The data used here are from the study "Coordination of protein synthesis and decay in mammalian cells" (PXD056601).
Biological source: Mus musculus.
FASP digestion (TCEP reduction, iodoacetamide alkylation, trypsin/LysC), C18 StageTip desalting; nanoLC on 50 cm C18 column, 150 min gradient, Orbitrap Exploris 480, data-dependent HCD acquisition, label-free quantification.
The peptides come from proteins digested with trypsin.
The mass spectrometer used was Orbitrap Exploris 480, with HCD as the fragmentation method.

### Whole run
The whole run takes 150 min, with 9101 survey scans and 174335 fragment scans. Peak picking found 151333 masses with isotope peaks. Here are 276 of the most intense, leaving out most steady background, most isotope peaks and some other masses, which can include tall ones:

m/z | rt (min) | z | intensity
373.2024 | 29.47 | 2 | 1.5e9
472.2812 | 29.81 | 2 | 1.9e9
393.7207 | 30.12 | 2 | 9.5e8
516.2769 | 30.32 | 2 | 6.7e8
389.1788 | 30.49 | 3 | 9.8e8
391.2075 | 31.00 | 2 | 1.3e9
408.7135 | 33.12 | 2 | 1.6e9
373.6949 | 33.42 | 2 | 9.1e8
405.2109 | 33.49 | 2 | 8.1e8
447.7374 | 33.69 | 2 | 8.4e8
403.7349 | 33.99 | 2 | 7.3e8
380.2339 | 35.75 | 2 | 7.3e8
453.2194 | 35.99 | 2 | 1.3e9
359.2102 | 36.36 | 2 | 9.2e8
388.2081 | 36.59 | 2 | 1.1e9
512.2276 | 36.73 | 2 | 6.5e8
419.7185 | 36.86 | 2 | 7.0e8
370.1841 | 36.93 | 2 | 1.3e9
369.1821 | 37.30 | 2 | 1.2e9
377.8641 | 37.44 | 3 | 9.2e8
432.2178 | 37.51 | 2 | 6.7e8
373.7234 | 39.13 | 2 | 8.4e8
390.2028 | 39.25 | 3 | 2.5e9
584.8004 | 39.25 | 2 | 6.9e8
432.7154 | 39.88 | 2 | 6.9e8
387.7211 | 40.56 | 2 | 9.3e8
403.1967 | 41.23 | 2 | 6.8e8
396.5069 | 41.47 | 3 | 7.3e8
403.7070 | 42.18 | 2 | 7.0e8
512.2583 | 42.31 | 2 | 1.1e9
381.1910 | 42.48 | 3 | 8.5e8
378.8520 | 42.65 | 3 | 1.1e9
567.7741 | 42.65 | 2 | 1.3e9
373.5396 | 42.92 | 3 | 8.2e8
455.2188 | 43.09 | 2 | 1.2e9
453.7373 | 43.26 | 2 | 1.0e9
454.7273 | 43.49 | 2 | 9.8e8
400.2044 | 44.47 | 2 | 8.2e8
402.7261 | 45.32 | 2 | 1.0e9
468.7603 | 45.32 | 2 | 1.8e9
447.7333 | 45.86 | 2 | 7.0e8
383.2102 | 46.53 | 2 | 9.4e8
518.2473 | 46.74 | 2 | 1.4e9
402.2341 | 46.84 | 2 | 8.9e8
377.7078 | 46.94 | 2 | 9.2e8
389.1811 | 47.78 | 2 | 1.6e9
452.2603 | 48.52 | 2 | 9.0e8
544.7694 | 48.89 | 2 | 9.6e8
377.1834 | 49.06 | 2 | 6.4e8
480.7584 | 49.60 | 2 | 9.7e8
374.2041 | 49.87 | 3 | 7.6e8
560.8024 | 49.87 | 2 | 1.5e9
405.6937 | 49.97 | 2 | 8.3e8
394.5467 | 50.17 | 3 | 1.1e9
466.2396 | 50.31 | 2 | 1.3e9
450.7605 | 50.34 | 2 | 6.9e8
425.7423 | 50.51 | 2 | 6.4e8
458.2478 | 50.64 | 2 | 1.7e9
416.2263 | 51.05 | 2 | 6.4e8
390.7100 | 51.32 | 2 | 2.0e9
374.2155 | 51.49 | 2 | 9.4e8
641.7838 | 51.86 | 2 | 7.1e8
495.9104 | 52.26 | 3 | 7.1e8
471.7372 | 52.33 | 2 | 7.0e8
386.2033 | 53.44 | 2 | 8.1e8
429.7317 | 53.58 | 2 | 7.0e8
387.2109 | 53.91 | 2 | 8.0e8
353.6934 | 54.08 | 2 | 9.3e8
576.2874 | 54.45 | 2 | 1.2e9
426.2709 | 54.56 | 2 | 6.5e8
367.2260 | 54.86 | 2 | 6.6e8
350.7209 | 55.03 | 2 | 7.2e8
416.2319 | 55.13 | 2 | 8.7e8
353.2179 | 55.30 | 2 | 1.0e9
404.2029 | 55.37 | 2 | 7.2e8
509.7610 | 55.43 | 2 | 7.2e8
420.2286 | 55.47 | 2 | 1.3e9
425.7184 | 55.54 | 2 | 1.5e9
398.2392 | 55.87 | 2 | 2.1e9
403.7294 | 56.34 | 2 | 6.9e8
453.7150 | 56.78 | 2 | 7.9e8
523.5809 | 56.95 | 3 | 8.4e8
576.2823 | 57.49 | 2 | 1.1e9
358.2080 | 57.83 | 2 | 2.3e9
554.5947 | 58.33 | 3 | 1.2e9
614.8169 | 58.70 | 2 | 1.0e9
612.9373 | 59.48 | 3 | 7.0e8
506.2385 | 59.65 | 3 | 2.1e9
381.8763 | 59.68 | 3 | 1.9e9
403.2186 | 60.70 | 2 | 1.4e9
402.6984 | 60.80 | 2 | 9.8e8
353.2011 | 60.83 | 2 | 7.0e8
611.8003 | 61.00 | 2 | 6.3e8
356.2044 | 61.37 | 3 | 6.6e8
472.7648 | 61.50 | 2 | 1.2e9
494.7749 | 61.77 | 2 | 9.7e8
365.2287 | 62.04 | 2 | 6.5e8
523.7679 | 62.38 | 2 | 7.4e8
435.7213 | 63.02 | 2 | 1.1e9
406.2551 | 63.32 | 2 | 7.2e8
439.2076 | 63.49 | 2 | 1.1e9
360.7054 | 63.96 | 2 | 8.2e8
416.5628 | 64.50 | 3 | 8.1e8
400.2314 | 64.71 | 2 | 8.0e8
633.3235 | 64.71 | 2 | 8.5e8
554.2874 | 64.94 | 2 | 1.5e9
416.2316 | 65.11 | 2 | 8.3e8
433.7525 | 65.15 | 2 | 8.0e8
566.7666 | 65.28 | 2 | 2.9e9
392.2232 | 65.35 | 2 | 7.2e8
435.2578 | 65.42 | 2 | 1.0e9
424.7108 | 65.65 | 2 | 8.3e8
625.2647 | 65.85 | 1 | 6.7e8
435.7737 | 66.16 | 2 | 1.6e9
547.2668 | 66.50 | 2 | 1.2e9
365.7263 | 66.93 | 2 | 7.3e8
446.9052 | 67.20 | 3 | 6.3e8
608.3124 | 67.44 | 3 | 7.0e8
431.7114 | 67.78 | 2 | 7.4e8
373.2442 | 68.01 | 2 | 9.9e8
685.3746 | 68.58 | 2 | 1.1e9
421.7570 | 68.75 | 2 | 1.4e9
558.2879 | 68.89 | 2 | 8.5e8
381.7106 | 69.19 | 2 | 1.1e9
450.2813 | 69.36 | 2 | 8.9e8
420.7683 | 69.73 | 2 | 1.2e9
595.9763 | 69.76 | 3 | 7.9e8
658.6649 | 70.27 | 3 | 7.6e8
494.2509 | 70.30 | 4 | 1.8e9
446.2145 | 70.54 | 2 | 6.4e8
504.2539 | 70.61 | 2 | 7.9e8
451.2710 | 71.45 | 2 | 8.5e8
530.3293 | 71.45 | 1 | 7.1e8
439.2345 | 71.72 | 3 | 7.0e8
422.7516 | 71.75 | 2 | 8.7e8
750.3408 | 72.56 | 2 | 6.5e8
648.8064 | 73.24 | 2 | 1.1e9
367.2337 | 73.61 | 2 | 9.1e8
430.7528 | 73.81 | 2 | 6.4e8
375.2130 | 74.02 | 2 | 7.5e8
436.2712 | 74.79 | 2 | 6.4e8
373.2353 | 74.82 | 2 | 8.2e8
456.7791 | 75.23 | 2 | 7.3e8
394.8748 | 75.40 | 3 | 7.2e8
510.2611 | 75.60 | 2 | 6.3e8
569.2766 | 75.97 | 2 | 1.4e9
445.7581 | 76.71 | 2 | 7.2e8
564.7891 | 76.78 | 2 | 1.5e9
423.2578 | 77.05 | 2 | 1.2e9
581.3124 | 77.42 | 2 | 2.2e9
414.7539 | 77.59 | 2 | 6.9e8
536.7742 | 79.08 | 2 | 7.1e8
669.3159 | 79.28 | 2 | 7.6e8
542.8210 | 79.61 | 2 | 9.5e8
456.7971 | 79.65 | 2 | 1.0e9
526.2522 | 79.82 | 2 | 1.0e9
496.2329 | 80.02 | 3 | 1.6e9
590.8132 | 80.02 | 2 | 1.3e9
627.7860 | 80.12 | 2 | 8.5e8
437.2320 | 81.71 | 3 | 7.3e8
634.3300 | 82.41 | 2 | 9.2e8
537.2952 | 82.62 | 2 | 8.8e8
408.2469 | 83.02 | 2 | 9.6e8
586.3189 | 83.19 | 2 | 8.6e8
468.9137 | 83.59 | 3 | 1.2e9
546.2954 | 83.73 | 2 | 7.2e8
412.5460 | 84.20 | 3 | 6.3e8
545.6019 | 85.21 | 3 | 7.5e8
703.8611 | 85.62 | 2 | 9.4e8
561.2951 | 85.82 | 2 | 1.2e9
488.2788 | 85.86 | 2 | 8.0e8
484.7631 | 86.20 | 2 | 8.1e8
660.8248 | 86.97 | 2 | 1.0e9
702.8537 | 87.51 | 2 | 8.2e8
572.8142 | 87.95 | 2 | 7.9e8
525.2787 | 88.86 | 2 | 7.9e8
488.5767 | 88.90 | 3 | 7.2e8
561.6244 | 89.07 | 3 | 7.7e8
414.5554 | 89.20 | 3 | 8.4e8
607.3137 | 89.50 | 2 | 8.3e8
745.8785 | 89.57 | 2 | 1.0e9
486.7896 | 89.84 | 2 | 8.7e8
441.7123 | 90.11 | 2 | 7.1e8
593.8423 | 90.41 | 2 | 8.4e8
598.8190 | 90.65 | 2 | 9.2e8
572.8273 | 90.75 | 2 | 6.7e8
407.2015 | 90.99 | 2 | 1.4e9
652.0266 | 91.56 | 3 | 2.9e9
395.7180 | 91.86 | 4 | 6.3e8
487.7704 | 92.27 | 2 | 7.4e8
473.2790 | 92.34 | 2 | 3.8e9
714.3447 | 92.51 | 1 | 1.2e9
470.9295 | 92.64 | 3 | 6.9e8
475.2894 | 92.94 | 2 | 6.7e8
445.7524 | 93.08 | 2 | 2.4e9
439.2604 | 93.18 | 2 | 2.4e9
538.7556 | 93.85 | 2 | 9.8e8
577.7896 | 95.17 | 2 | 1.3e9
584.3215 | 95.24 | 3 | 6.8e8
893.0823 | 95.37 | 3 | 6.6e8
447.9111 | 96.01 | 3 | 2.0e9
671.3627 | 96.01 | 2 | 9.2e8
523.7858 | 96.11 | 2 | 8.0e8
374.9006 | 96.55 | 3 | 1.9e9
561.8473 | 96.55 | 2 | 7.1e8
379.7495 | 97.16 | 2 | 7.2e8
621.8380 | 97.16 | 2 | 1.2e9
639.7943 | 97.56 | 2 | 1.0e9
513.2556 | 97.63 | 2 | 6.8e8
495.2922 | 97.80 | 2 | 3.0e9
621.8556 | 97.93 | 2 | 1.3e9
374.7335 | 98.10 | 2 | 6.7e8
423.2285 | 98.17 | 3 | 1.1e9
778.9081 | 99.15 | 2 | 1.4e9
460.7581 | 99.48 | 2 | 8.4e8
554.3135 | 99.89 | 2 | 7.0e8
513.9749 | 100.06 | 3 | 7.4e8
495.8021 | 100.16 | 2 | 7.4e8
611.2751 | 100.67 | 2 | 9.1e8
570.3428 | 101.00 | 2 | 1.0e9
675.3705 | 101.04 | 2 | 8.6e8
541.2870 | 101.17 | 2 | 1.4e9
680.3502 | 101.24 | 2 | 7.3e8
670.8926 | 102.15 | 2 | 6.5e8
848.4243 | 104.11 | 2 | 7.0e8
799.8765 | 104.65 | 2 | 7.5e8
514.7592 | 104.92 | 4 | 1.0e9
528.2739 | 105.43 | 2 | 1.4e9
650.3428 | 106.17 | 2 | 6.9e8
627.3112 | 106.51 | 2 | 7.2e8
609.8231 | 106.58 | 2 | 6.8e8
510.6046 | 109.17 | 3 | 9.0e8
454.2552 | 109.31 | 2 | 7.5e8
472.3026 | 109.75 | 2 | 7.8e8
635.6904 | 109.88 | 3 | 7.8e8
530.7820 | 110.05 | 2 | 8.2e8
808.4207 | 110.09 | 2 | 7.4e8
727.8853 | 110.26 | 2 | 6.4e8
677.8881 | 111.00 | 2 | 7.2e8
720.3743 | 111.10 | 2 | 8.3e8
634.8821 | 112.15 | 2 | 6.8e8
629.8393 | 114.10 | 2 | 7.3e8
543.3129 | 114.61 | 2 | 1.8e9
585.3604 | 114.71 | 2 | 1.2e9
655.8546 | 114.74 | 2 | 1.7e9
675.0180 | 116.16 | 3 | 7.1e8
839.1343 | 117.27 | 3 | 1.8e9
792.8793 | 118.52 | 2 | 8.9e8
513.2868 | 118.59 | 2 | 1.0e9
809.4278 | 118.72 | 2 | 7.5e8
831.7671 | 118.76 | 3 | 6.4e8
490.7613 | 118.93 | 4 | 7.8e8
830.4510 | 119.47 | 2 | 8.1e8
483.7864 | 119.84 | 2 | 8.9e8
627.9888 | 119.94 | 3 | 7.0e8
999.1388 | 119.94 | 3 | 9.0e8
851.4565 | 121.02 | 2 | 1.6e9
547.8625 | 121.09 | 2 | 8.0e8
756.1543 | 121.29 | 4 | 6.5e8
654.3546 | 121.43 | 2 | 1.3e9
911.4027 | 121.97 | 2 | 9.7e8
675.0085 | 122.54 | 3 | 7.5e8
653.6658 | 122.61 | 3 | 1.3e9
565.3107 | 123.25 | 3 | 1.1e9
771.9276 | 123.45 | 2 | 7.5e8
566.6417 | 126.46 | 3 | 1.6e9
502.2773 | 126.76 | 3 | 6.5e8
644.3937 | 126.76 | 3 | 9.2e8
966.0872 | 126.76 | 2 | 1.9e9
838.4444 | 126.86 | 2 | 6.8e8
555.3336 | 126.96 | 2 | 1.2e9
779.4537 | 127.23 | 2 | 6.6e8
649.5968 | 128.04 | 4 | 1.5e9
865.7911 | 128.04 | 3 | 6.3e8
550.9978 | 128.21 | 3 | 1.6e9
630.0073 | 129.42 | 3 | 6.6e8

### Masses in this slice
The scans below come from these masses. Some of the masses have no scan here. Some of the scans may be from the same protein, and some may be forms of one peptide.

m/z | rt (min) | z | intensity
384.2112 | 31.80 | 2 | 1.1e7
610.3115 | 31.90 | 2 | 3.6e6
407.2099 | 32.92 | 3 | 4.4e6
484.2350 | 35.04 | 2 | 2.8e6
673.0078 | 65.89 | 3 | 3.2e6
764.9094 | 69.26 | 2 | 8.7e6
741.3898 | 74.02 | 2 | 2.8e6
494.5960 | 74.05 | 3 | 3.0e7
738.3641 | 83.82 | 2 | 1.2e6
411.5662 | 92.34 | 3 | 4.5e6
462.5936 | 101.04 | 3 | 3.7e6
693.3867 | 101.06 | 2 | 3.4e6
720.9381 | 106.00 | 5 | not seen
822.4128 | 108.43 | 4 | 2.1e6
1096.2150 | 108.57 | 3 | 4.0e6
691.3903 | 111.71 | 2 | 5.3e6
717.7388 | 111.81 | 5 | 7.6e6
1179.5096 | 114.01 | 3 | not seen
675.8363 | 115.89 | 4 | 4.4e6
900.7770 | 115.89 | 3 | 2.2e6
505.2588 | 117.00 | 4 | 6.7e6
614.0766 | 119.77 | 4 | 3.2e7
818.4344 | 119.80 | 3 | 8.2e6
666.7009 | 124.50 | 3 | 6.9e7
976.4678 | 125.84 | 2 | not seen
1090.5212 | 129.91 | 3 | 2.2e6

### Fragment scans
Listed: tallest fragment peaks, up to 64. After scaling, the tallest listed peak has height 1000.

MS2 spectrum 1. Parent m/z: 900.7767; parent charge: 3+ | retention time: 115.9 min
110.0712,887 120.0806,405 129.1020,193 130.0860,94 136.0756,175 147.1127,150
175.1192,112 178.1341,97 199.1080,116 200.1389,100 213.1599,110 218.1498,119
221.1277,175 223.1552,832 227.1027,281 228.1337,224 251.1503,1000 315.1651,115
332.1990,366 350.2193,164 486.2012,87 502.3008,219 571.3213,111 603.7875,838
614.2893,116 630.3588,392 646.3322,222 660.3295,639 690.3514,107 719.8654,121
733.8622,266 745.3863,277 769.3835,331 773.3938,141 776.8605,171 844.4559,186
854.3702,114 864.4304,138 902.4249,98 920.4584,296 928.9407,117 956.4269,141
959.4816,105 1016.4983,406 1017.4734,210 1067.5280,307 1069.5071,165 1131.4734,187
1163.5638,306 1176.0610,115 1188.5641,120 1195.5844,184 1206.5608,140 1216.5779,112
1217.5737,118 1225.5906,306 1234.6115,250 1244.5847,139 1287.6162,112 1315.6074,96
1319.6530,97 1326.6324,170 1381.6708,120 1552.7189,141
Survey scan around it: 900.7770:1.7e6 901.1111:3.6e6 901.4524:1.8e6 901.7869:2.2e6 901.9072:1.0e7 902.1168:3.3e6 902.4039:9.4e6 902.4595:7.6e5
Possible identities:
- HLVGGERDPMNLFAFGDVDGAGINAK (99%)
Identified fragments: immonium H at 110.07; immonium F at 120.08; y1-H2O at 129.10; y1-NH3 at 130.09; y1 at 147.11; y2-H2O at 200.14; internal LV at 213.16; y2 at 218.15; a2 at 223.16; internal NL at 228.13; b2 at 251.15; y3-NH3 at 315.17; y3 at 332.20; b3 at 350.22; y5 at 502.30; b11^2 at 603.79; y7 at 630.36; b12^2 at 660.33; b13^2 at 733.86; y8 at 745.39; b14^2 at 769.38; y9 at 844.46; b8 at 864.43; b17^2 at 928.94; y10 at 959.48; y11 at 1016.50; y12 at 1163.56; y23^2 at 1176.06; b11-H2O at 1188.56; b11 at 1206.56; y13-H2O at 1216.58; y13-NH3 at 1217.57; y24^2 at 1225.59; y13 at 1234.61; b12 at 1319.65; y14 at 1381.67

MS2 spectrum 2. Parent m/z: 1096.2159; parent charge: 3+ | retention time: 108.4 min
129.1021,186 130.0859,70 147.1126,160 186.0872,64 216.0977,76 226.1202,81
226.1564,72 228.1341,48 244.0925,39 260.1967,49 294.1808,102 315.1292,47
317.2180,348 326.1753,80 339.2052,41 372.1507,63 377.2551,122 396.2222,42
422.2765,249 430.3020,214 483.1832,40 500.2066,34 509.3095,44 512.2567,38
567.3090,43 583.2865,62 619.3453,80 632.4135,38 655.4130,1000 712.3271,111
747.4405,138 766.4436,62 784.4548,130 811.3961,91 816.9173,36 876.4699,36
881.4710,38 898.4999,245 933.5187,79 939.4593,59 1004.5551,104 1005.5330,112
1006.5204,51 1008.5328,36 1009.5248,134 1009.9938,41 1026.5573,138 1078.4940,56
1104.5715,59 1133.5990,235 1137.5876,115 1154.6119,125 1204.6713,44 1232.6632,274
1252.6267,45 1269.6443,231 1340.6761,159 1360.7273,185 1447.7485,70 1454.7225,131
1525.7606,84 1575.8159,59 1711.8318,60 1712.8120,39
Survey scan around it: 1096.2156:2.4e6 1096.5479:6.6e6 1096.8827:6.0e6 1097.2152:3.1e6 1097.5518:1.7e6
Possible identities:
- KPPVPLDWAEVQSQGEANADQQNEPQLGLK (99%)
Identified fragments: y1-H2O at 129.10; y1-NH3 at 130.09; y1 at 147.11; internal QG at 186.09; internal QS at 216.10; internal PQ at 226.12; b2 at 226.16; internal VQ at 228.13; internal DQ at 244.09; y2 at 260.20; internal PPV at 294.18; internal QGE at 315.13; y3 at 317.22; internal PQL at 339.21; internal DQQ at 372.15; internal PQLG at 396.22; b4 at 422.28; y4 at 430.30; internal QQNE at 500.21; internal PQLGL at 509.31; internal PLDWA at 583.29; internal PPVPLD at 619.35; b6 at 632.41; y6 at 655.41; internal PLDWAE at 712.33; b7 at 747.44; y7-H2O at 766.44; y7 at 784.45; b15^2 at 816.92; y8-NH3 at 881.47; y8 at 898.50; b8 at 933.52; b9 at 1004.56; y9-NH3 at 1009.52; y9 at 1026.56; b10 at 1133.60; y10-NH3 at 1137.59; y10 at 1154.61; a11 at 1204.67; b11 at 1232.66; y11-NH3 at 1252.63; y11 at 1269.64; y12 at 1340.68; b12 at 1360.73; b13 at 1447.75; y13 at 1454.72; y14 at 1525.76; b14 at 1575.82; y16 at 1711.83

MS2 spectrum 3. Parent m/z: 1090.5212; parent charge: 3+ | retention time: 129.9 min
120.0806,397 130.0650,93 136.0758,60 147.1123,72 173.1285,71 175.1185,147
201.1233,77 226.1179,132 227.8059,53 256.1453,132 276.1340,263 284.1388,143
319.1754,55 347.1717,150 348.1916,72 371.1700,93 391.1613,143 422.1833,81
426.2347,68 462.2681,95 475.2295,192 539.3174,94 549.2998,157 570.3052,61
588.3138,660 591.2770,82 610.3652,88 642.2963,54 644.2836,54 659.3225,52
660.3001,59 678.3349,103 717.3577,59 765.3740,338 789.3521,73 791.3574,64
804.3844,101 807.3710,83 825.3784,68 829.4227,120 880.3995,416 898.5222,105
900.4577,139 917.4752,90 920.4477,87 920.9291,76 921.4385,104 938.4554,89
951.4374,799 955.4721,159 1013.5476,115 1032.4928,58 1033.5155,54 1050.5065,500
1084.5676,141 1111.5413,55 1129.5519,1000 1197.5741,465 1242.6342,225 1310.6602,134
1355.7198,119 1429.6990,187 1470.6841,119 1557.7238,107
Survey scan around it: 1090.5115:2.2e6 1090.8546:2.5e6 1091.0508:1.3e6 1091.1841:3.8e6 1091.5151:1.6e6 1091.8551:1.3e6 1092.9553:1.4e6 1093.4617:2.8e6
Possible identities:
- AGFAQPSGLALASEEPWSC[Carbamidomethyl]LFVADSESSTVR (99%)
Identified fragments: immonium F at 120.08; internal TV-CO at 173.13; y1 at 175.12; internal TV at 201.12; internal QP at 226.12; internal PW-CO at 256.15; b3 at 276.13; internal PW at 284.14; a4 at 319.18; b4 at 347.17; internal PWS at 371.17; internal PSGLA at 426.23; y4 at 462.27; b5 at 475.23; internal PSGLAL at 539.32; y5 at 549.30; internal PWSC[Carbamidomethyl]L at 644.28; y6 at 678.33; y7 at 765.37; internal PWSC[Carbamidomethyl]LF at 791.36; b9 at 829.42; y8 at 880.40; b10 at 900.46; y16^2 at 920.93; y16^2 iso1 at 921.44; y9 at 951.44; b11 at 1013.55; y10-H2O at 1032.49; y10 at 1050.51; y11 at 1197.57; y12 at 1310.66; b15 at 1429.70; y13 at 1470.68; y14 at 1557.72

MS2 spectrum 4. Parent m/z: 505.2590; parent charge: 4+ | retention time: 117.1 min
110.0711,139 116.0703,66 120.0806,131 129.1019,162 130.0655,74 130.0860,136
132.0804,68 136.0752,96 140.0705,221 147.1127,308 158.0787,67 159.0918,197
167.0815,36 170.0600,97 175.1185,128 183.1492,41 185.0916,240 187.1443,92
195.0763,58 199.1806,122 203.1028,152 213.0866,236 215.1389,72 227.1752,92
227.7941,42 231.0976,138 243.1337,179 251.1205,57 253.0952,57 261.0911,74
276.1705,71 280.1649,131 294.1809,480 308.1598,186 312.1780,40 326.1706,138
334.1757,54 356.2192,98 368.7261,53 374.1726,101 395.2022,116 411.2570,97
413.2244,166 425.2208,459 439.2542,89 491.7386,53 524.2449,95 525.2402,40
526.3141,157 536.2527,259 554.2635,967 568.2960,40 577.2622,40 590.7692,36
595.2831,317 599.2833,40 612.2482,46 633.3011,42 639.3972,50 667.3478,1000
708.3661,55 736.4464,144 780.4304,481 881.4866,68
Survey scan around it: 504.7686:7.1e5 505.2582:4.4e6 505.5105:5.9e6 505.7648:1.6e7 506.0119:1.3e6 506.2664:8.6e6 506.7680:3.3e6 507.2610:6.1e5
Possible identities:
- HDMLDKEISQLIAEGYR (90%)
Identified fragments: immonium H at 110.07; immonium Y at 136.08; y1 at 175.12; b2 at 253.10; y3 at 395.20; b8^2 at 491.74; y4 at 524.24; b10-NH3^2 at 590.77; y5 at 595.28; b10^2 at 599.28; b5 at 612.25; y6 at 708.37

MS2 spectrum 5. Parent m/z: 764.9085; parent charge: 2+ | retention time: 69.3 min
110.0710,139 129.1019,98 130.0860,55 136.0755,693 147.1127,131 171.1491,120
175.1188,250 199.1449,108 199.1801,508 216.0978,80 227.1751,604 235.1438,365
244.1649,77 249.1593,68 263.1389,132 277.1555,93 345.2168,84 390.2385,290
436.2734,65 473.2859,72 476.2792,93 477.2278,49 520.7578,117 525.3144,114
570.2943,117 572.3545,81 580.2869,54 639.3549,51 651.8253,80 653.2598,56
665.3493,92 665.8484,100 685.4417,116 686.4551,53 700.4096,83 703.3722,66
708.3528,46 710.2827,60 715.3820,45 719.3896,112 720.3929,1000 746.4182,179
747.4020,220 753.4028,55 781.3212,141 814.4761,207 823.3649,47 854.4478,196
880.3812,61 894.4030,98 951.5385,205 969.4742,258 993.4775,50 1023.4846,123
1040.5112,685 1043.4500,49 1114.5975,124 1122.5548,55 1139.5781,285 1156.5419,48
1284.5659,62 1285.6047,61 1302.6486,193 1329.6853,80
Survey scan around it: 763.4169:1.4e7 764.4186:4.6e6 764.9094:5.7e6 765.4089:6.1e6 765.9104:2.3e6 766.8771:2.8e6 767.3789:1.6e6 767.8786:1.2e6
Possible identities:
- LLYVADTNNHQIK (99%)
Identified fragments: immonium H at 110.07; y1-H2O at 129.10; y1-NH3 at 130.09; immonium Y at 136.08; y1 at 147.11; a2 at 199.18; internal TN at 216.10; b2 at 227.18; internal YV-CO at 235.14; internal LY-CO at 249.16; internal YV at 263.14; internal LY at 277.16; b3 at 390.24; y9^2 at 520.76; y4 at 525.31; y10^2 at 570.29; y5 at 639.35; y11^2 at 651.83; y6 at 753.40; y7 at 854.45; y8 at 969.47; y9-NH3 at 1023.48; y9 at 1040.51; y10-NH3 at 1122.55; y10 at 1139.58; y11-NH3 at 1285.60; y11 at 1302.65
Likely also present: VVSQYHELVVQAR, 2+, precursor 764.42. Ions: y1 at 175.12; b2 at 199.14; y4 at 473.29; y5 at 572.35; y7 at 814.48; y8 at 951.54; y9 at 1114.60; y11 at 1329.69

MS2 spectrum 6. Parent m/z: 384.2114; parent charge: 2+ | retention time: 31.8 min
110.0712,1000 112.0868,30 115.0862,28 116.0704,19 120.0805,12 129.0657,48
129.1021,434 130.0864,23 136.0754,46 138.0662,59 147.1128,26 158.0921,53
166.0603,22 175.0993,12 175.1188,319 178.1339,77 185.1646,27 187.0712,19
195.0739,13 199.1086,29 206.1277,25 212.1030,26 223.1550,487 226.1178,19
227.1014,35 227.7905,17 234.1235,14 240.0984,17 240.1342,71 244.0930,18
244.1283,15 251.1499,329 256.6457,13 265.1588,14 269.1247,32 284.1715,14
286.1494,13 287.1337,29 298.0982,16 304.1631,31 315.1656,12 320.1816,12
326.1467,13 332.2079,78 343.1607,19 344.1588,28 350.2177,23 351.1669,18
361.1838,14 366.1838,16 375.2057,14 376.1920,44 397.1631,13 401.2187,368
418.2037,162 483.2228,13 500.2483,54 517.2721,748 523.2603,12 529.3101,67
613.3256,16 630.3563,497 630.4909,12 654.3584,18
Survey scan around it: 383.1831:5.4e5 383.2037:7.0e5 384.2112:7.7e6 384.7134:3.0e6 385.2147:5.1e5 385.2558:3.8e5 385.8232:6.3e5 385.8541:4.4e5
Possible identities:
- HLVGGER (99%)
Identified fragments: immonium H at 110.07; immonium R-NH3 at 112.09; y1-NH3 at 158.09; y1 at 175.12; internal GE at 187.07; a2 at 223.16; internal GGE at 244.09; b2 at 251.15; y2-H2O at 286.15; y2-NH3 at 287.13; y2 at 304.16; b3-H2O at 332.21; internal VGGE at 343.16; y3-NH3 at 344.16; b3 at 350.22; y3 at 361.18; precursor-H2O^2 at 375.21; y4 at 418.20; y5-NH3 at 500.25; y5 at 517.27; y6-NH3 at 613.33; y6 at 630.36

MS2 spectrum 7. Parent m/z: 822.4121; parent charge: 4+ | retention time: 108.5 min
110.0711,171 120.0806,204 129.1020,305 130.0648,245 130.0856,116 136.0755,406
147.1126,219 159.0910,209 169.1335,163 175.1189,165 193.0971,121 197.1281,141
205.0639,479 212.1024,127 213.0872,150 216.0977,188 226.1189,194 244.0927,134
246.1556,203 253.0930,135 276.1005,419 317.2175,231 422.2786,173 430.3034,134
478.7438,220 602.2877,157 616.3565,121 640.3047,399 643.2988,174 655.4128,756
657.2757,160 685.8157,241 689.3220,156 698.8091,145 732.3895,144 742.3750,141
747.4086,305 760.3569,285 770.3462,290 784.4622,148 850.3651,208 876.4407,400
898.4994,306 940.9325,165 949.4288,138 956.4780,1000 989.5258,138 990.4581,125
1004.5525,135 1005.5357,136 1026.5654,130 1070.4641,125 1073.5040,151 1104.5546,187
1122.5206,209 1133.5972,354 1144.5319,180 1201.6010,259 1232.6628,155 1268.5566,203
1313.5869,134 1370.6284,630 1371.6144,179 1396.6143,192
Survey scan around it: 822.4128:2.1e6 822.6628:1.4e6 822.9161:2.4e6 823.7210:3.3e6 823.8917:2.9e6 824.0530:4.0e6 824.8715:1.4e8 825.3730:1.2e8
The same neutral mass as scan 2, at another charge and at about the same time. The peaks in common include scan 2's b11, y1, y3, y4, y6, y7, y8 and y9.
Possible identities:
- KPPVPLDWAEVQSQGEANADQQNEPQLGLK (90%)
Identified fragments: y1-H2O at 129.10; y1-NH3 at 130.09; y1 at 147.11; immonium W at 159.09; y3 at 317.22; b4 at 422.28; y4 at 430.30; y6 at 655.41; y7 at 784.46; y8 at 898.50; b9 at 1004.55; y9 at 1026.57; b21-NH3^2 at 1122.52; b10 at 1133.60; b11 at 1232.66
Likely also present: FNEEHIPDSPFVVPVASPSGDAR, 3+, precursor 823.07. Ions: y1 at 175.12; y2 at 246.16; y6 at 602.29; y7 at 689.32; y8 at 760.36; b6 at 770.35; y10 at 956.48

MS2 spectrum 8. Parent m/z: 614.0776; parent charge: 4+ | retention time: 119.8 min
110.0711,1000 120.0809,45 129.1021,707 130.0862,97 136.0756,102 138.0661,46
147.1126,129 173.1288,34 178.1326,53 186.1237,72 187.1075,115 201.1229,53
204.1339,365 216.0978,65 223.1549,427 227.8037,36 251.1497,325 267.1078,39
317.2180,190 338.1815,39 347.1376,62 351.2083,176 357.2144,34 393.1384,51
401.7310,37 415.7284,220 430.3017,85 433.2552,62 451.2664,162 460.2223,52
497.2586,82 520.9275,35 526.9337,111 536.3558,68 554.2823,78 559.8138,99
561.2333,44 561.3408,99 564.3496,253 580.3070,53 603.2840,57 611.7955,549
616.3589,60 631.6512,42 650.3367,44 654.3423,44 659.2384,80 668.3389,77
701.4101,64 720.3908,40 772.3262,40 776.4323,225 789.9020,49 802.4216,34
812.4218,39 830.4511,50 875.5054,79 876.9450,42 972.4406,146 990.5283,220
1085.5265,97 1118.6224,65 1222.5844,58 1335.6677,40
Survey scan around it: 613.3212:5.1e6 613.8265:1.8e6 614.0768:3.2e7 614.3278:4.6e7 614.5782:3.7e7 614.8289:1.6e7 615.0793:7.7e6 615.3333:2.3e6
Possible identities:
- HISLLHEYNDIKDVSQMLLGK (99%)
Identified fragments: immonium H at 110.07; y1-H2O at 129.10; y1-NH3 at 130.09; immonium Y at 136.08; y1 at 147.11; internal IS-CO at 173.13; y2-H2O at 186.12; y2-NH3 at 187.11; internal IS at 201.12; y2 at 204.13; internal SQ at 216.10; a2 at 223.15; b2 at 251.15; internal HE at 267.11; y3 at 317.22; b3 at 338.18; internal SQM at 347.14; b6^2 at 351.21; internal DIK at 357.21; internal YND at 393.14; b7^2 at 415.73; y4 at 430.30; b4-H2O at 433.26; b4 at 451.27; internal SQML at 460.22; b8^2 at 497.26; b13^3 at 526.93; a5 at 536.36; b9^2 at 554.28; y10^2 at 559.81; y5 at 561.34; b5 at 564.35; b10-NH3^2 at 603.28; b10^2 at 611.80; y11^2 at 616.36; b16^3 at 631.65; b11^2 at 668.34; b6 at 701.41; y7 at 776.43; b13^2 at 789.90; y14^2 at 812.42; b7 at 830.45; y8 at 875.51; y15^2 at 876.95; y9 at 990.53; y10 at 1118.62; b10 at 1222.58; b11 at 1335.67

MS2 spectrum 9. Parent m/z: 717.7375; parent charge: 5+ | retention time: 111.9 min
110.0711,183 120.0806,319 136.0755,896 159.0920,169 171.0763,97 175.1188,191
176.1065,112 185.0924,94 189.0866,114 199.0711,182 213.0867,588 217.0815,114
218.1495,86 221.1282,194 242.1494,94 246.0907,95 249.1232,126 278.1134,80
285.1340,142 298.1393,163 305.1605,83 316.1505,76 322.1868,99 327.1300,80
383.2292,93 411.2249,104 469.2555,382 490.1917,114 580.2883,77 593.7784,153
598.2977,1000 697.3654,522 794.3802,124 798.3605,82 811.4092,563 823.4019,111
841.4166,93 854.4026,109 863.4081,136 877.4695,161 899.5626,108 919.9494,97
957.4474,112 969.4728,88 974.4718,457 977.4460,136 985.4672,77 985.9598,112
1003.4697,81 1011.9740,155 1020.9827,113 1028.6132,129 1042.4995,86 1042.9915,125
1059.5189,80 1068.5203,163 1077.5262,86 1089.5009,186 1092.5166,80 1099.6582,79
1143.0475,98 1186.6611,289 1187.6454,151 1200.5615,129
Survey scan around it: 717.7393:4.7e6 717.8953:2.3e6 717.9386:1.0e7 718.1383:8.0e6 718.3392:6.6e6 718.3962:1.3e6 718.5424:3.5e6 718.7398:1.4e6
Possible identities:
- ESVLQFHPQANIEAHHDSIMNPDYNVEFFR (99%)
Identified fragments: immonium H at 110.07; immonium F at 120.08; immonium Y at 136.08; y1 at 175.12; internal PD-CO at 185.09; a2 at 189.09; b2-H2O at 199.07; internal PD at 213.09; b2 at 217.08; internal LQ at 242.15; internal MN at 246.09; internal YN at 278.11; internal FH at 285.13; b3-H2O at 298.14; y2-NH3 at 305.16; b3 at 316.15; y2 at 322.19; internal NPD at 327.13; b4-H2O at 411.22; y3 at 469.26; internal NPDY at 490.19; y4-H2O at 580.29; y9^2 at 593.78; y4 at 598.30; y5 at 697.37; y6-NH3 at 794.38; y6 at 811.41; b7-H2O at 823.40; b7 at 841.42; b16^2 at 919.95; y7-NH3 at 957.45; y7 at 974.47; b18-H2O^2 at 1011.97; b18^2 at 1020.98; b19-H2O^2 at 1068.52; b19^2 at 1077.53; y8 at 1089.50; b20^2 at 1143.05

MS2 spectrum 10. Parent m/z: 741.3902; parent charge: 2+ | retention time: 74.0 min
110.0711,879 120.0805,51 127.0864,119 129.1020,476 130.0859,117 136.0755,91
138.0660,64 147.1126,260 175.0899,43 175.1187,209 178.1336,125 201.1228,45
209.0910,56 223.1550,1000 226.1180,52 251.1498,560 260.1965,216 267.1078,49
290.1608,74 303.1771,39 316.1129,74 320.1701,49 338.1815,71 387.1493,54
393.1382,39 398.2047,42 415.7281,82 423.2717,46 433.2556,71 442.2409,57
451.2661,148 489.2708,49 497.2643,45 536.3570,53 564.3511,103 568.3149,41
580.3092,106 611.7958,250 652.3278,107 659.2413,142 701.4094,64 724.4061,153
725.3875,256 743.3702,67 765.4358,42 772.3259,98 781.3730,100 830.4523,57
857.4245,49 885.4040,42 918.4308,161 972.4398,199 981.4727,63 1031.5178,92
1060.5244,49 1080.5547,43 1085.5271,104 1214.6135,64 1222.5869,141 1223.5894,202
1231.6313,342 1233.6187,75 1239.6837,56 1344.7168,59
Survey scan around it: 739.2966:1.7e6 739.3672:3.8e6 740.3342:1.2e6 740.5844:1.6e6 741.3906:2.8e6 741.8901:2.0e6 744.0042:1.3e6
Against scan 8, the neutral mass is about 971.52 Da lighter. Recurring here: that scan's b5, b6, b7, b7^2, b8^2, b10, b10^2 and y1.
Possible identities:
- HISLLHEYNDIK (99%)
Identified fragments: immonium H at 110.07; y1-H2O at 129.10; y1-NH3 at 130.09; immonium Y at 136.08; y1 at 147.11; internal IS at 201.12; a2 at 223.16; b2 at 251.15; y2 at 260.20; internal HE at 267.11; b3-H2O at 320.17; b3 at 338.18; internal YND at 393.14; b7^2 at 415.73; a4 at 423.27; b4-H2O at 433.26; b4 at 451.27; y4 at 489.27; b8^2 at 497.26; a5 at 536.36; b5 at 564.35; b10^2 at 611.80; y5 at 652.33; b6 at 701.41; y6 at 781.37; b7 at 830.45; y7 at 918.43; y8 at 1031.52; y10-NH3 at 1214.61; b10 at 1222.59; b10 iso1 at 1223.59; y10 at 1231.63; y11 at 1344.72

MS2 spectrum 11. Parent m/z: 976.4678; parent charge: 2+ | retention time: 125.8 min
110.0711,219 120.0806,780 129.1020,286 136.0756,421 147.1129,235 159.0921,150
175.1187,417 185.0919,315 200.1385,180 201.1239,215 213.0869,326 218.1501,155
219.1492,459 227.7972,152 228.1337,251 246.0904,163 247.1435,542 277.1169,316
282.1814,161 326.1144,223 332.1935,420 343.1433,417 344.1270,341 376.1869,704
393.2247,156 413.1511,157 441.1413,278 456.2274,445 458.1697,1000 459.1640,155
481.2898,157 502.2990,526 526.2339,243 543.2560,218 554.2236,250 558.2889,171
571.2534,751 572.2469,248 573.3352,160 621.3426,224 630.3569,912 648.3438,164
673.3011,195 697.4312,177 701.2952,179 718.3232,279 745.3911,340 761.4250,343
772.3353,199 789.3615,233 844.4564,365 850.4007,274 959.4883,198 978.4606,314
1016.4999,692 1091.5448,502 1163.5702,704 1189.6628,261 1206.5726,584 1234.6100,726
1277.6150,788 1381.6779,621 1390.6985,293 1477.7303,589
Against scan 1, the neutral mass is about 748.39 Da lighter. The peaks in common include scan 1's y7, y8, y9, y10, y11, y12, y13 and y14. Moved by the same mass: that scan's b11 to 458.17 (b4 here), b12 to 571.25 (b5 here).
Possible identities:
- DPMNLFAFGDVDGAGINAK (99%)
Identified fragments: immonium F at 120.08; y1-H2O at 129.10; y1 at 147.11; a2 at 185.09; y2-H2O at 200.14; y2-NH3 at 201.12; b2 at 213.09; y2 at 218.15; internal NL at 228.13; internal MN at 246.09; b3-H2O at 326.11; y3 at 332.19; internal PMN at 343.14; b3 at 344.13; b4-NH3 at 441.14; internal PMNL at 456.23; b4 at 458.17; y5 at 502.30; a5 at 543.26; b5-NH3 at 554.22; b5 at 571.25; y6 at 573.34; y7 at 630.36; b6-NH3 at 701.30; b6 at 718.32; y8 at 745.39; b7-NH3 at 772.34; b7 at 789.36; y9 at 844.46; y10 at 959.49; y11 at 1016.50; y12 at 1163.57; y13 at 1234.61; y14 at 1381.68; y15-NH3 at 1477.73
Likely also present: VFEVSLADLQNDEVAFR, 2+, precursor 976.49. Ions: y1 at 175.12; b2 at 247.14; b3 at 376.19; y3 at 393.22; y7 at 850.40; y8 at 978.46; y9 at 1091.54; y10 at 1206.57; y11 at 1277.62; y12 at 1390.70

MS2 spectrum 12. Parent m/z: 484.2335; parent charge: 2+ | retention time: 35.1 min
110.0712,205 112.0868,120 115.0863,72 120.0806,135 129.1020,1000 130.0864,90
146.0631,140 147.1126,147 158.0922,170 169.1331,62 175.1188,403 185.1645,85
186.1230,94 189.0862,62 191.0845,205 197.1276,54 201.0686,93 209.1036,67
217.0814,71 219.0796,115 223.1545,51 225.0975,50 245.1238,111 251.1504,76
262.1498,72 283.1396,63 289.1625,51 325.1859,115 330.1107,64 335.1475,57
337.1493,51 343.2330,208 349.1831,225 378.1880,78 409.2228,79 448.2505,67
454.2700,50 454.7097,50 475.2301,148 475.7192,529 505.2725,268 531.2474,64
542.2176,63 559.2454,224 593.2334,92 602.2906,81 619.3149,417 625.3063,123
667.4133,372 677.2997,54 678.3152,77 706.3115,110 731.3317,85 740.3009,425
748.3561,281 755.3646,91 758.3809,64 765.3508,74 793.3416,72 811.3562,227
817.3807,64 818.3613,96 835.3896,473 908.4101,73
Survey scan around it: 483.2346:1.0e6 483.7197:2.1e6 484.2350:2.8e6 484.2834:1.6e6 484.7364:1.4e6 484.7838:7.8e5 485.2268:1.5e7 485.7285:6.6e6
Possible identities:
- RGESEFSR (99%)
Identified fragments: immonium R-NH3 at 112.09; immonium F at 120.08; y1-NH3 at 158.09; y1 at 175.12; y2-NH3 at 245.12; y2 at 262.15; y3 at 409.22; precursor-H2O^2 at 475.23; precursor-NH3^2 at 475.72; a5 at 531.25; b5-NH3 at 542.22; b5 at 559.25; a6 at 678.32; b6 at 706.31; a7 at 765.35; b7 at 793.34; y7 at 811.36

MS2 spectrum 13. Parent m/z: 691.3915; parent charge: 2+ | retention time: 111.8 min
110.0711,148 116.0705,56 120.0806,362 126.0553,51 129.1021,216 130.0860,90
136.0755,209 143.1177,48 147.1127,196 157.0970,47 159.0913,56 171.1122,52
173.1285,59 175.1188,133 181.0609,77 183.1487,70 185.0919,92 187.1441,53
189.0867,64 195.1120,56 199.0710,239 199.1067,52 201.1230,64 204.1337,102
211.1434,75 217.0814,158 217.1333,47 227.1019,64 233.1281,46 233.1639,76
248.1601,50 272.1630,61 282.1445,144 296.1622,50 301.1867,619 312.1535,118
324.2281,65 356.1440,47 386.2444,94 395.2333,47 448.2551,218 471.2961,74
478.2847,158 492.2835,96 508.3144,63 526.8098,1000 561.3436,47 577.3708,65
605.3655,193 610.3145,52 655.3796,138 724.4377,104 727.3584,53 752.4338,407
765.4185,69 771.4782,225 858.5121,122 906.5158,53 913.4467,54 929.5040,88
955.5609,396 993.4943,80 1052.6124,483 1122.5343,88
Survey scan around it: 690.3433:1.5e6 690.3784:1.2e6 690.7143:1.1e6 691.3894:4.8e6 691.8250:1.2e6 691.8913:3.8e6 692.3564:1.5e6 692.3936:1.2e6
Possible identities:
- ESLPPSPLLFPGK (99%)
Identified fragments: immonium F at 120.08; y1-H2O at 129.10; y1-NH3 at 130.09; y1 at 147.11; internal PS-CO at 157.10; internal SL-CO at 173.13; internal LP-CO at 183.15; internal PS at 185.09; a2 at 189.09; internal PP at 195.11; b2-H2O at 199.07; internal SL at 201.12; y2 at 204.13; internal LP at 211.14; b2 at 217.08; internal PPS at 282.14; y3 at 301.19; b3-H2O at 312.15; internal PLL at 324.23; y7^2 at 386.24; y4 at 448.26; internal PLLF at 471.30; y9^2 at 478.28; internal PPSPL at 492.28; internal PSPLL at 508.31; y10^2 at 526.81; y5 at 561.34; internal PPSPLL at 605.37; internal PSPLLF at 655.38; y7 at 771.48; y8 at 858.51; y9 at 955.56; y10 at 1052.61

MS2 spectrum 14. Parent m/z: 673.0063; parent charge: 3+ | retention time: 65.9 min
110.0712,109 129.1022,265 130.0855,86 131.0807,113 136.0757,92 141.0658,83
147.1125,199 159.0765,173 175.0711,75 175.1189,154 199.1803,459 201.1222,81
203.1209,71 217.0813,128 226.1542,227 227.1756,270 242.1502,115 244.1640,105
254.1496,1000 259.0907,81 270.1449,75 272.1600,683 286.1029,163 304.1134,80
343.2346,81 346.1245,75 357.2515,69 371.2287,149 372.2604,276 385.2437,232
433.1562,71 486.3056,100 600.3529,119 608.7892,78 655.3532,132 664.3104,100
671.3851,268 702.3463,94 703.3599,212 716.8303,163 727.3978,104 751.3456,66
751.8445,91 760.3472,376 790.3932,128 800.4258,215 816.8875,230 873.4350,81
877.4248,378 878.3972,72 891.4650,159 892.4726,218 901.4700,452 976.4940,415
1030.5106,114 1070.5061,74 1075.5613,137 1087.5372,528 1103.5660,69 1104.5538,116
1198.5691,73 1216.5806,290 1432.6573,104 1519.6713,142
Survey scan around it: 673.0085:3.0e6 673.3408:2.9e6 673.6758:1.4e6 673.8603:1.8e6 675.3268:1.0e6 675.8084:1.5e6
Possible identities:
- GTILISSEEGETEANNPKK (99%)
Identified fragments: y1-H2O at 129.10; y1-NH3 at 130.09; a2 at 131.08; b2-H2O at 141.07; y1 at 147.11; b2 at 159.08; internal SS at 175.07; internal IL-CO at 199.18; internal IS at 201.12; internal SE at 217.08; internal PK at 226.15; internal IL at 227.18; a3 at 244.16; b3-H2O at 254.15; internal EE at 259.09; b3 at 272.16; internal SSE-H2O at 286.10; internal SSE at 304.11; internal SEE at 346.12; a4 at 357.25; y3 at 372.26; b4 at 385.24; internal SSEE at 433.16; y4 at 486.31; y5 at 600.35; y11^2 at 608.79; y12-H2O^2 at 664.31; y6 at 671.39; y13^2 at 716.83; y14-H2O^2 at 751.35; y14-H2O^2 iso1 at 751.84; y14^2 at 760.35; y7 at 800.43; y15^2 at 816.89; y16^2 at 873.44; y8 at 901.47; y9 at 1030.51; y10-NH3 at 1070.51; y10 at 1087.54; y11-H2O at 1198.57; y11 at 1216.58; y13 at 1432.66; y14 at 1519.67

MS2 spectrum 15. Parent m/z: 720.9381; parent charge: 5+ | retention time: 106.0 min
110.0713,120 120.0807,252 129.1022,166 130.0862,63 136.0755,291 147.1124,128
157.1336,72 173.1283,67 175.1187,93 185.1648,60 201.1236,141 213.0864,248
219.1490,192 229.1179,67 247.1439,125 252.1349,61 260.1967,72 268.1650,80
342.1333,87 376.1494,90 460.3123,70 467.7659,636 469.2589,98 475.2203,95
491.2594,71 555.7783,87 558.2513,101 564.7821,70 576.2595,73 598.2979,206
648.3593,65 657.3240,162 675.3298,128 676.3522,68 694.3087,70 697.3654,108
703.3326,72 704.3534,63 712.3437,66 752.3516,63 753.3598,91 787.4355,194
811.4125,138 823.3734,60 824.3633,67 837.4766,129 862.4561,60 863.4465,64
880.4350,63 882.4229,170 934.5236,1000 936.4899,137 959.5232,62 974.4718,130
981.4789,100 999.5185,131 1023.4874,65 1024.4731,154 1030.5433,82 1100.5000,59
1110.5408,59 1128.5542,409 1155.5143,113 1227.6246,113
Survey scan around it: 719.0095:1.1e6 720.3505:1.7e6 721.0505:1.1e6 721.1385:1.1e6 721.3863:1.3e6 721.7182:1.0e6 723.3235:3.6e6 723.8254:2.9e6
Against scan 9, the neutral mass is about 16.00 Da heavier. Shared peaks include scan 9's y1, y3, y4, y5, y6 and y7.
Possible identities:
- ESVLQFHPQANIEAHHDSIM[Oxidation]NPDYNVEFFR (90%)
Identified fragments: immonium H at 110.07; immonium F at 120.08; immonium Y at 136.08; y1 at 175.12; y3 at 469.26; y4 at 598.30; y5 at 697.37; b6 at 704.35; y6 at 811.41; y13^2 at 824.36; y7 at 974.47

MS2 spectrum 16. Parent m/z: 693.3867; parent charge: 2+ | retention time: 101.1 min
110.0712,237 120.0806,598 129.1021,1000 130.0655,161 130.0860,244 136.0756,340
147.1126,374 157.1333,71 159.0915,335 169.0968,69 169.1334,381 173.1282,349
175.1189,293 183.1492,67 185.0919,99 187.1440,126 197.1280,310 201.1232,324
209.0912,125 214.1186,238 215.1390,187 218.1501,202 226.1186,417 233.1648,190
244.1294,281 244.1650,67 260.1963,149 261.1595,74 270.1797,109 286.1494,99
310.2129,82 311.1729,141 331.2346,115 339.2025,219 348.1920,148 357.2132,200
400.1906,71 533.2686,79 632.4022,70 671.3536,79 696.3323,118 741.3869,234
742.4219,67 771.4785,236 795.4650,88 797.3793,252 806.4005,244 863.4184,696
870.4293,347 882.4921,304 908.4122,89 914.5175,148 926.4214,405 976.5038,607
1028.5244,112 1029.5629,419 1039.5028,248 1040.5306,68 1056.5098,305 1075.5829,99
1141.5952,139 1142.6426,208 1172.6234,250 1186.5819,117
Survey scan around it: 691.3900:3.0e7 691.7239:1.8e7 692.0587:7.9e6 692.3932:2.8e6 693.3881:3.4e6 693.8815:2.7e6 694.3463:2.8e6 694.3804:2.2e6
Possible identities:
- DKLFSYTSIALK (99%)
Identified fragments: immonium F at 120.08; y1-H2O at 129.10; y1-NH3 at 130.09; immonium Y at 136.08; y1 at 147.11; b2-H2O at 226.12; b2 at 244.13; y2 at 260.20; y3 at 331.23; b3-H2O at 339.20; internal LFS at 348.19; b3 at 357.21; y6 at 632.40; y7 at 795.47; y8 at 882.49; y9 at 1029.56; y10 at 1142.64
Likely also present: VNPVLGPQMFQR, 2+, precursor 693.37. Ions: y1 at 175.12; b2 at 214.12; b3 at 311.17; y6 at 806.40; y7 at 863.42; y8 at 976.50; y10 at 1172.62

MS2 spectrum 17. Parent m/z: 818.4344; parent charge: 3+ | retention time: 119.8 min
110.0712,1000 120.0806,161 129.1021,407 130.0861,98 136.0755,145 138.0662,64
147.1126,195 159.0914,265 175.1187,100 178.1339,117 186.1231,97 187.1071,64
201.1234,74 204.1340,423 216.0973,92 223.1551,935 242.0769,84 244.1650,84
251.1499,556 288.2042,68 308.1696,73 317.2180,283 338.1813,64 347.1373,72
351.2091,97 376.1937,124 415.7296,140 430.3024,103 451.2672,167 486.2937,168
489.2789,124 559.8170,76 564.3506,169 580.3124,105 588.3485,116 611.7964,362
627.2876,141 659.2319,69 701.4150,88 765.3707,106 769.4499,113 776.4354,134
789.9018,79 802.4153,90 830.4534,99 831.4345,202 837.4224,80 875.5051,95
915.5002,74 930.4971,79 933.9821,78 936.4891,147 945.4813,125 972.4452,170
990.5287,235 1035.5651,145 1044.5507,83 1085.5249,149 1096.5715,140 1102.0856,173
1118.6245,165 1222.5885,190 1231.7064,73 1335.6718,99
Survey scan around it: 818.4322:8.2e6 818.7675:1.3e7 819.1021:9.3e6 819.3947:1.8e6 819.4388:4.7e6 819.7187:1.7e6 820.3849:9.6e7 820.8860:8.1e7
Same neutral mass as scan 8, at another charge and at about the same time. Recurring here: that scan's y2, y3, y4, y7, y8, y9, y10 and y10^2.
Possible identities:
- HISLLHEYNDIKDVSQMLLGK (99%)
Identified fragments: immonium H at 110.07; y1-H2O at 129.10; y1-NH3 at 130.09; immonium Y at 136.08; y1 at 147.11; y2-H2O at 186.12; y2-NH3 at 187.11; internal IS at 201.12; y2 at 204.13; internal SQ at 216.10; a2 at 223.16; b2 at 251.15; y3 at 317.22; b3 at 338.18; internal SQM at 347.14; b6^2 at 351.21; b7^2 at 415.73; y4 at 430.30; b4 at 451.27; y10^2 at 559.82; b5 at 564.35; b10^2 at 611.80; b6 at 701.42; y7 at 776.44; b13^2 at 789.90; b7 at 830.45; y8 at 875.51; y16^2 at 945.48; y9 at 990.53; y19^2 at 1102.09; y10 at 1118.62; b10 at 1222.59; y11 at 1231.71; b11 at 1335.67

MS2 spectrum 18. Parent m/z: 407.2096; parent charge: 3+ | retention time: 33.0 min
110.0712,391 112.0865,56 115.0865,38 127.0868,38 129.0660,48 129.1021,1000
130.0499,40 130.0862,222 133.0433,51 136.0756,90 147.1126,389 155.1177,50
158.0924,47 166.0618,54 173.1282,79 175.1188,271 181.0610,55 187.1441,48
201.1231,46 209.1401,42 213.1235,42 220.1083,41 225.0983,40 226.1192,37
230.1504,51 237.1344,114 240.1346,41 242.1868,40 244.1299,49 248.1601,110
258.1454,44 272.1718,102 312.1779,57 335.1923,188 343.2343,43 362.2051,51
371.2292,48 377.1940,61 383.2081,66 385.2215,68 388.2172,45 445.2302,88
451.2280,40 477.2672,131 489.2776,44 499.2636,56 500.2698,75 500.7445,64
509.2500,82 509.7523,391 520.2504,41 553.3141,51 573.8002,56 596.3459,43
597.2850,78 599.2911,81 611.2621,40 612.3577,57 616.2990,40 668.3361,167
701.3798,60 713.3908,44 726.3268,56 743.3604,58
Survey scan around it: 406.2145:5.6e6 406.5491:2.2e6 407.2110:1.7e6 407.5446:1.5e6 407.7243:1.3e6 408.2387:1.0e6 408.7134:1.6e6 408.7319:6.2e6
Possible identities:
- KLEENEAASTK (99%)
Identified fragments: y1-H2O at 129.10; y1-NH3 at 130.09; y1 at 147.11; y2-H2O at 230.15; b2 at 242.19; y2 at 248.16; y3 at 335.19; a3 at 343.23; b3 at 371.23; y4-H2O at 388.22; y5 at 477.27; b4 at 500.27; b5-NH3 at 597.29; b6-NH3 at 726.33; b6 at 743.36

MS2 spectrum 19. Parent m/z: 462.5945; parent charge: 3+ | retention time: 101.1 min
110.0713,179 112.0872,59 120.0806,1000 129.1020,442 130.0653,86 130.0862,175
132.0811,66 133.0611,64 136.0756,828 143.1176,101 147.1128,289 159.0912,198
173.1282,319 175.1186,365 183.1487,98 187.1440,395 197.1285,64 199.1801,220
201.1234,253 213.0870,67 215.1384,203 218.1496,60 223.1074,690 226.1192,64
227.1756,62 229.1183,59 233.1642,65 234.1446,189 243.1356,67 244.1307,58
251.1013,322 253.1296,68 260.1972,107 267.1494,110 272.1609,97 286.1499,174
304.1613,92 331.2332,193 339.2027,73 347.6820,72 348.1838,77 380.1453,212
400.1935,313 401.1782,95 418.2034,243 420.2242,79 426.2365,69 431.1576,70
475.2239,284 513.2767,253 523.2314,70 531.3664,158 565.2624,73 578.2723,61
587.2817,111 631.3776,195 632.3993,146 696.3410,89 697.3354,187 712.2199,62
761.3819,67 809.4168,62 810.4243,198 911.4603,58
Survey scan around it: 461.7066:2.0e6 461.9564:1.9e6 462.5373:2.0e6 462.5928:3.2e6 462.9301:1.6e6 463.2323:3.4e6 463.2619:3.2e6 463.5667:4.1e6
The same neutral mass as scan 16, in a different charge state and at about the same time. Recurring here: scan 16's b2, y1, y2, y3 and y6.
Possible identities:
- DKLFSYTSIALK (90%)
Identified fragments: immonium F at 120.08; y1-H2O at 129.10; y1-NH3 at 130.09; immonium Y at 136.08; y1 at 147.11; b2-H2O at 226.12; b2 at 244.13; y2 at 260.20; internal SIA at 272.16; y3 at 331.23; b3-H2O at 339.20; y6 at 632.40

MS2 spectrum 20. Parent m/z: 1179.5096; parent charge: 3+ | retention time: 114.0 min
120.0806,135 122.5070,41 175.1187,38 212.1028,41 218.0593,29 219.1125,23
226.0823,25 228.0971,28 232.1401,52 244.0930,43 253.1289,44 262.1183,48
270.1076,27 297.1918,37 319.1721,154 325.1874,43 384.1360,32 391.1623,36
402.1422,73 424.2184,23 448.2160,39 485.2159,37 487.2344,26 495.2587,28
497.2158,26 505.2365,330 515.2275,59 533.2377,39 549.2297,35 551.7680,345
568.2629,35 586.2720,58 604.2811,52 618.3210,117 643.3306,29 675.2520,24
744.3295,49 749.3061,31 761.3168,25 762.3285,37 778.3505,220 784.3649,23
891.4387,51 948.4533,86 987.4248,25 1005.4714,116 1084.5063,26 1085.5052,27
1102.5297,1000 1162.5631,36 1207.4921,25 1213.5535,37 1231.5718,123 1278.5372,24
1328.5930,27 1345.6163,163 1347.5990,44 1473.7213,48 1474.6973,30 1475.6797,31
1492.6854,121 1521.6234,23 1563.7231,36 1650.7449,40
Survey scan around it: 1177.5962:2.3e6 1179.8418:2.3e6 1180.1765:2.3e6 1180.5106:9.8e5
Possible identities:
- GC[Carbamidomethyl]TTLAGTGDASDASSSFAESAFNEPGGLC[Carbamidomethyl]IGESGR (99%)
Identified fragments: immonium F at 120.08; y1 at 175.12; internal PGG at 212.10; b2 at 218.06; internal FA at 219.11; internal NE-H2O at 226.08; y2 at 232.14; internal NE at 244.09; internal FN at 262.12; y3 at 319.17; internal PGGL at 325.19; internal FNE at 391.16; b4-H2O at 402.14; y4 at 448.22; internal PGGLC[Carbamidomethyl] at 485.22; y5 at 505.24; b5-H2O at 515.23; b5 at 533.24; y11^2 at 551.77; b6 at 604.28; y6 at 618.32; b8-H2O at 744.33; y7-NH3 at 761.32; y7 at 778.35; y8 at 891.44; y9 at 948.45; b11-H2O at 987.42; y10 at 1005.47; y11-NH3 at 1085.51; y11 at 1102.53; b13 at 1207.49; y12-H2O at 1213.55; y12 at 1231.57; b14 at 1278.54; y13-NH3 at 1328.59; y13 at 1345.62; y14 at 1492.69; b17-H2O at 1521.62; y15 at 1563.72; y16 at 1650.74

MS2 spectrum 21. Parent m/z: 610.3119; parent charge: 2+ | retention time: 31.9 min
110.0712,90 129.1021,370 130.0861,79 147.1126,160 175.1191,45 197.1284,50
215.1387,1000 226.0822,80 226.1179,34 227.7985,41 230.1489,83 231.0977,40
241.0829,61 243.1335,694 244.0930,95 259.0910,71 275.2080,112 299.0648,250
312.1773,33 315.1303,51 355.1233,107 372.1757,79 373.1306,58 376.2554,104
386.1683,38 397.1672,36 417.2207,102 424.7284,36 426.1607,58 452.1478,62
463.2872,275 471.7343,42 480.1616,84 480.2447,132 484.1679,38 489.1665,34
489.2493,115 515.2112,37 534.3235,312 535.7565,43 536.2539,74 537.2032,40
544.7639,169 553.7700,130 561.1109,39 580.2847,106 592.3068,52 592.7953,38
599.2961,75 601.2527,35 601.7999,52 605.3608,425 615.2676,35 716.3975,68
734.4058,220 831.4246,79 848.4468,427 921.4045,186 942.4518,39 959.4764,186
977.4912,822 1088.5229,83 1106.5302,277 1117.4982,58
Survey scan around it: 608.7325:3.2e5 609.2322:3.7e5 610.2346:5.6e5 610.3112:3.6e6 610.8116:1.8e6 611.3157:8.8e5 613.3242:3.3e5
Possible identities:
- LEENEAASTKK (99%)
Identified fragments: y1-H2O at 129.10; y1-NH3 at 130.09; y1 at 147.11; a2 at 215.14; internal EN-H2O at 226.08; internal TK at 230.15; internal EE-CO at 231.10; internal EE-H2O at 241.08; b2 at 243.13; internal EN at 244.09; internal EE at 259.09; y2 at 275.21; internal NEA at 315.13; b3 at 372.18; y3 at 376.26; internal NEAA at 386.17; y8^2 at 424.73; y4 at 463.29; y9-H2O^2 at 480.24; y9^2 at 489.25; y5 at 534.32; y10-H2O^2 at 544.76; y10^2 at 553.77; precursor-NH3^2 at 601.80; y6 at 605.36; b5 at 615.27; y7-H2O at 716.40; y7 at 734.41; y8-NH3 at 831.42; y8 at 848.45; y9-H2O at 959.48; y9 at 977.49; y10-H2O at 1088.52; y10 at 1106.53

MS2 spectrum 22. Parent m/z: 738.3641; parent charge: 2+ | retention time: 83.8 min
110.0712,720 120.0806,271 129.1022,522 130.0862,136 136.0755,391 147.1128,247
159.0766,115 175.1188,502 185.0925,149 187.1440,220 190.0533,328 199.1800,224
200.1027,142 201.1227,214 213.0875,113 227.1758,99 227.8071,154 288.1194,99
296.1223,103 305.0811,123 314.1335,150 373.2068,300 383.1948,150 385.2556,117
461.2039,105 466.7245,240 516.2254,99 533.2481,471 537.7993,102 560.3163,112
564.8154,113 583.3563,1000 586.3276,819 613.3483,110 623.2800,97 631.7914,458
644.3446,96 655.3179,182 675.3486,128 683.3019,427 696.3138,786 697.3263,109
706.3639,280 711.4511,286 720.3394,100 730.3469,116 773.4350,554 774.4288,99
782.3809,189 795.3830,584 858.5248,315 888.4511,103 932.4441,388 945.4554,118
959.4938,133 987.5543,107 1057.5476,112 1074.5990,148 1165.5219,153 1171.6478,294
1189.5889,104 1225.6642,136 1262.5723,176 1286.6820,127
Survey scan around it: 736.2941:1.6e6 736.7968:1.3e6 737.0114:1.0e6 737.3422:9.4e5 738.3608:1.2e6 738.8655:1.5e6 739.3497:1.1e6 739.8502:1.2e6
Possible identities:
- [Acetyl]-M[Oxidation]DPSEFKPTPLR (99%)
Identified fragments: immonium F at 120.08; y1 at 175.12; b1 at 190.05; internal PSE-H2O at 296.12; b2 at 305.08; internal PSE at 314.13; y3 at 385.26; internal PSEF at 461.20; y9^2 at 537.80; y5 at 583.36; y10^2 at 586.33; precursor-CH4SO^2 at 706.36; y6 at 711.45; y7 at 858.52; y8 at 987.55; y9 at 1074.60; y10 at 1171.65; y11 at 1286.68

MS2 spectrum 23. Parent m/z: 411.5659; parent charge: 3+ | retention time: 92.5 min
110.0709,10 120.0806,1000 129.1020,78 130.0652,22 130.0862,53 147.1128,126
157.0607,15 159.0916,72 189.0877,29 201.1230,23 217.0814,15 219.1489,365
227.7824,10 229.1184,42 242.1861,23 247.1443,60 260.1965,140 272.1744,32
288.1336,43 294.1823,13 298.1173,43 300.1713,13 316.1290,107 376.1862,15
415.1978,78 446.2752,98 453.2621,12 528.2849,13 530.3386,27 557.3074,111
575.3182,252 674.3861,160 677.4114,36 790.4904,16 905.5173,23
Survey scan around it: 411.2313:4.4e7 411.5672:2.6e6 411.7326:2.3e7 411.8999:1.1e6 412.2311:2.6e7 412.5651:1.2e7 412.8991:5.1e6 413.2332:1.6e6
Possible identities:
- VEVDIFELLR (99%)
Identified fragments: immonium F at 120.08; a2 at 201.12; b2 at 229.12; y7^2 at 453.26; y4 at 530.34; y5 at 677.41; y6 at 790.49; y7 at 905.52

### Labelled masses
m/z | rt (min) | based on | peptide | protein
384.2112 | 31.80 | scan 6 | HLVGGER | Nhlrc2
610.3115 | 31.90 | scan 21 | LEENEAASTKK | Uba2
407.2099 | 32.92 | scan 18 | KLEENEAASTK | Uba2
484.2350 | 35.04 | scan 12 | RGESEFSR | Swi5
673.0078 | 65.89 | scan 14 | GTILISSEEGETEANNPKK | Uba2
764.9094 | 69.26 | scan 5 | LLYVADTNNHQIK | Nhlrc2
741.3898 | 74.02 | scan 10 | HISLLHEYNDIK | Swi5
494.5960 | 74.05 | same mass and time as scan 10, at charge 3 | HISLLHEYNDIK | Swi5
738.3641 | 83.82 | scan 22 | [Acetyl]-M[Oxidation]DPSEFKPTPLR | Swi5
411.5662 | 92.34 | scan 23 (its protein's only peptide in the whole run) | VEVDIFELLR | Grik4 (rests on one peptide)
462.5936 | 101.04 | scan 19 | DKLFSYTSIALK | Nhlrc2
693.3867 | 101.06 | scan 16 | DKLFSYTSIALK | Nhlrc2
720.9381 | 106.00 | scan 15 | ESVLQFHPQANIEAHHDSIM[Oxidation]NPDYNVEFFR | Uba2
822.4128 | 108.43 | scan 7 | KPPVPLDWAEVQSQGEANADQQNEPQLGLK | Uba2
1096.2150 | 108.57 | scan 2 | KPPVPLDWAEVQSQGEANADQQNEPQLGLK | Uba2
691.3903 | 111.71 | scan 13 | ESLPPSPLLFPGK | Nhlrc2
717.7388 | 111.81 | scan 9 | ESVLQFHPQANIEAHHDSIMNPDYNVEFFR | Uba2
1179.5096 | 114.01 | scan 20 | GC[Carbamidomethyl]TTLAGTGDASDASSSFAESAFNEPGGLC[Carbamidomethyl]IGESGR | Nhlrc2
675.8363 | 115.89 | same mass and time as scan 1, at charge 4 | HLVGGERDPMNLFAFGDVDGAGINAK | Nhlrc2
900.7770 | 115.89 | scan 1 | HLVGGERDPMNLFAFGDVDGAGINAK | Nhlrc2
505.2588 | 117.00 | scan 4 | HDMLDKEISQLIAEGYR | Swi5
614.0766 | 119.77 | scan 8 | HISLLHEYNDIKDVSQMLLGK | Swi5
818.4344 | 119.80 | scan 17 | HISLLHEYNDIKDVSQMLLGK | Swi5
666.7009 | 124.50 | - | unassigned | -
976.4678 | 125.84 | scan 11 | DPMNLFAFGDVDGAGINAK | Nhlrc2
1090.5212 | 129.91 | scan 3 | AGFAQPSGLALASEEPWSC[Carbamidomethyl]LFVADSESSTVR | Nhlrc2

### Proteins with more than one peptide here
- Scans 1, 3, 5, 6, 11, 13, 16, 19 and 20: 8 peptides of NHL repeat-containing protein 2 (Nhlrc2, Q8BZW8). These scans cover residues 185-196, 216-228, 407-437, 448-473 and 508-556 of its 725 residues.
- Scans 2, 7, 9, 14, 15, 18 and 21: 5 peptides of SUMO-activating enzyme subunit 2 (Uba2, Q9Z1F9). These scans cover residues 78-107, 277-306, 485-503 and 611-622 of its 638 residues.
- Scans 4, 8, 10, 12, 17 and 22: 5 peptides of DNA repair protein SWI5 homolog (Swi5, A0A0A0MQ99). These scans cover residues 1-12, 21-28, 66-82 and 89-109 of its 131 residues.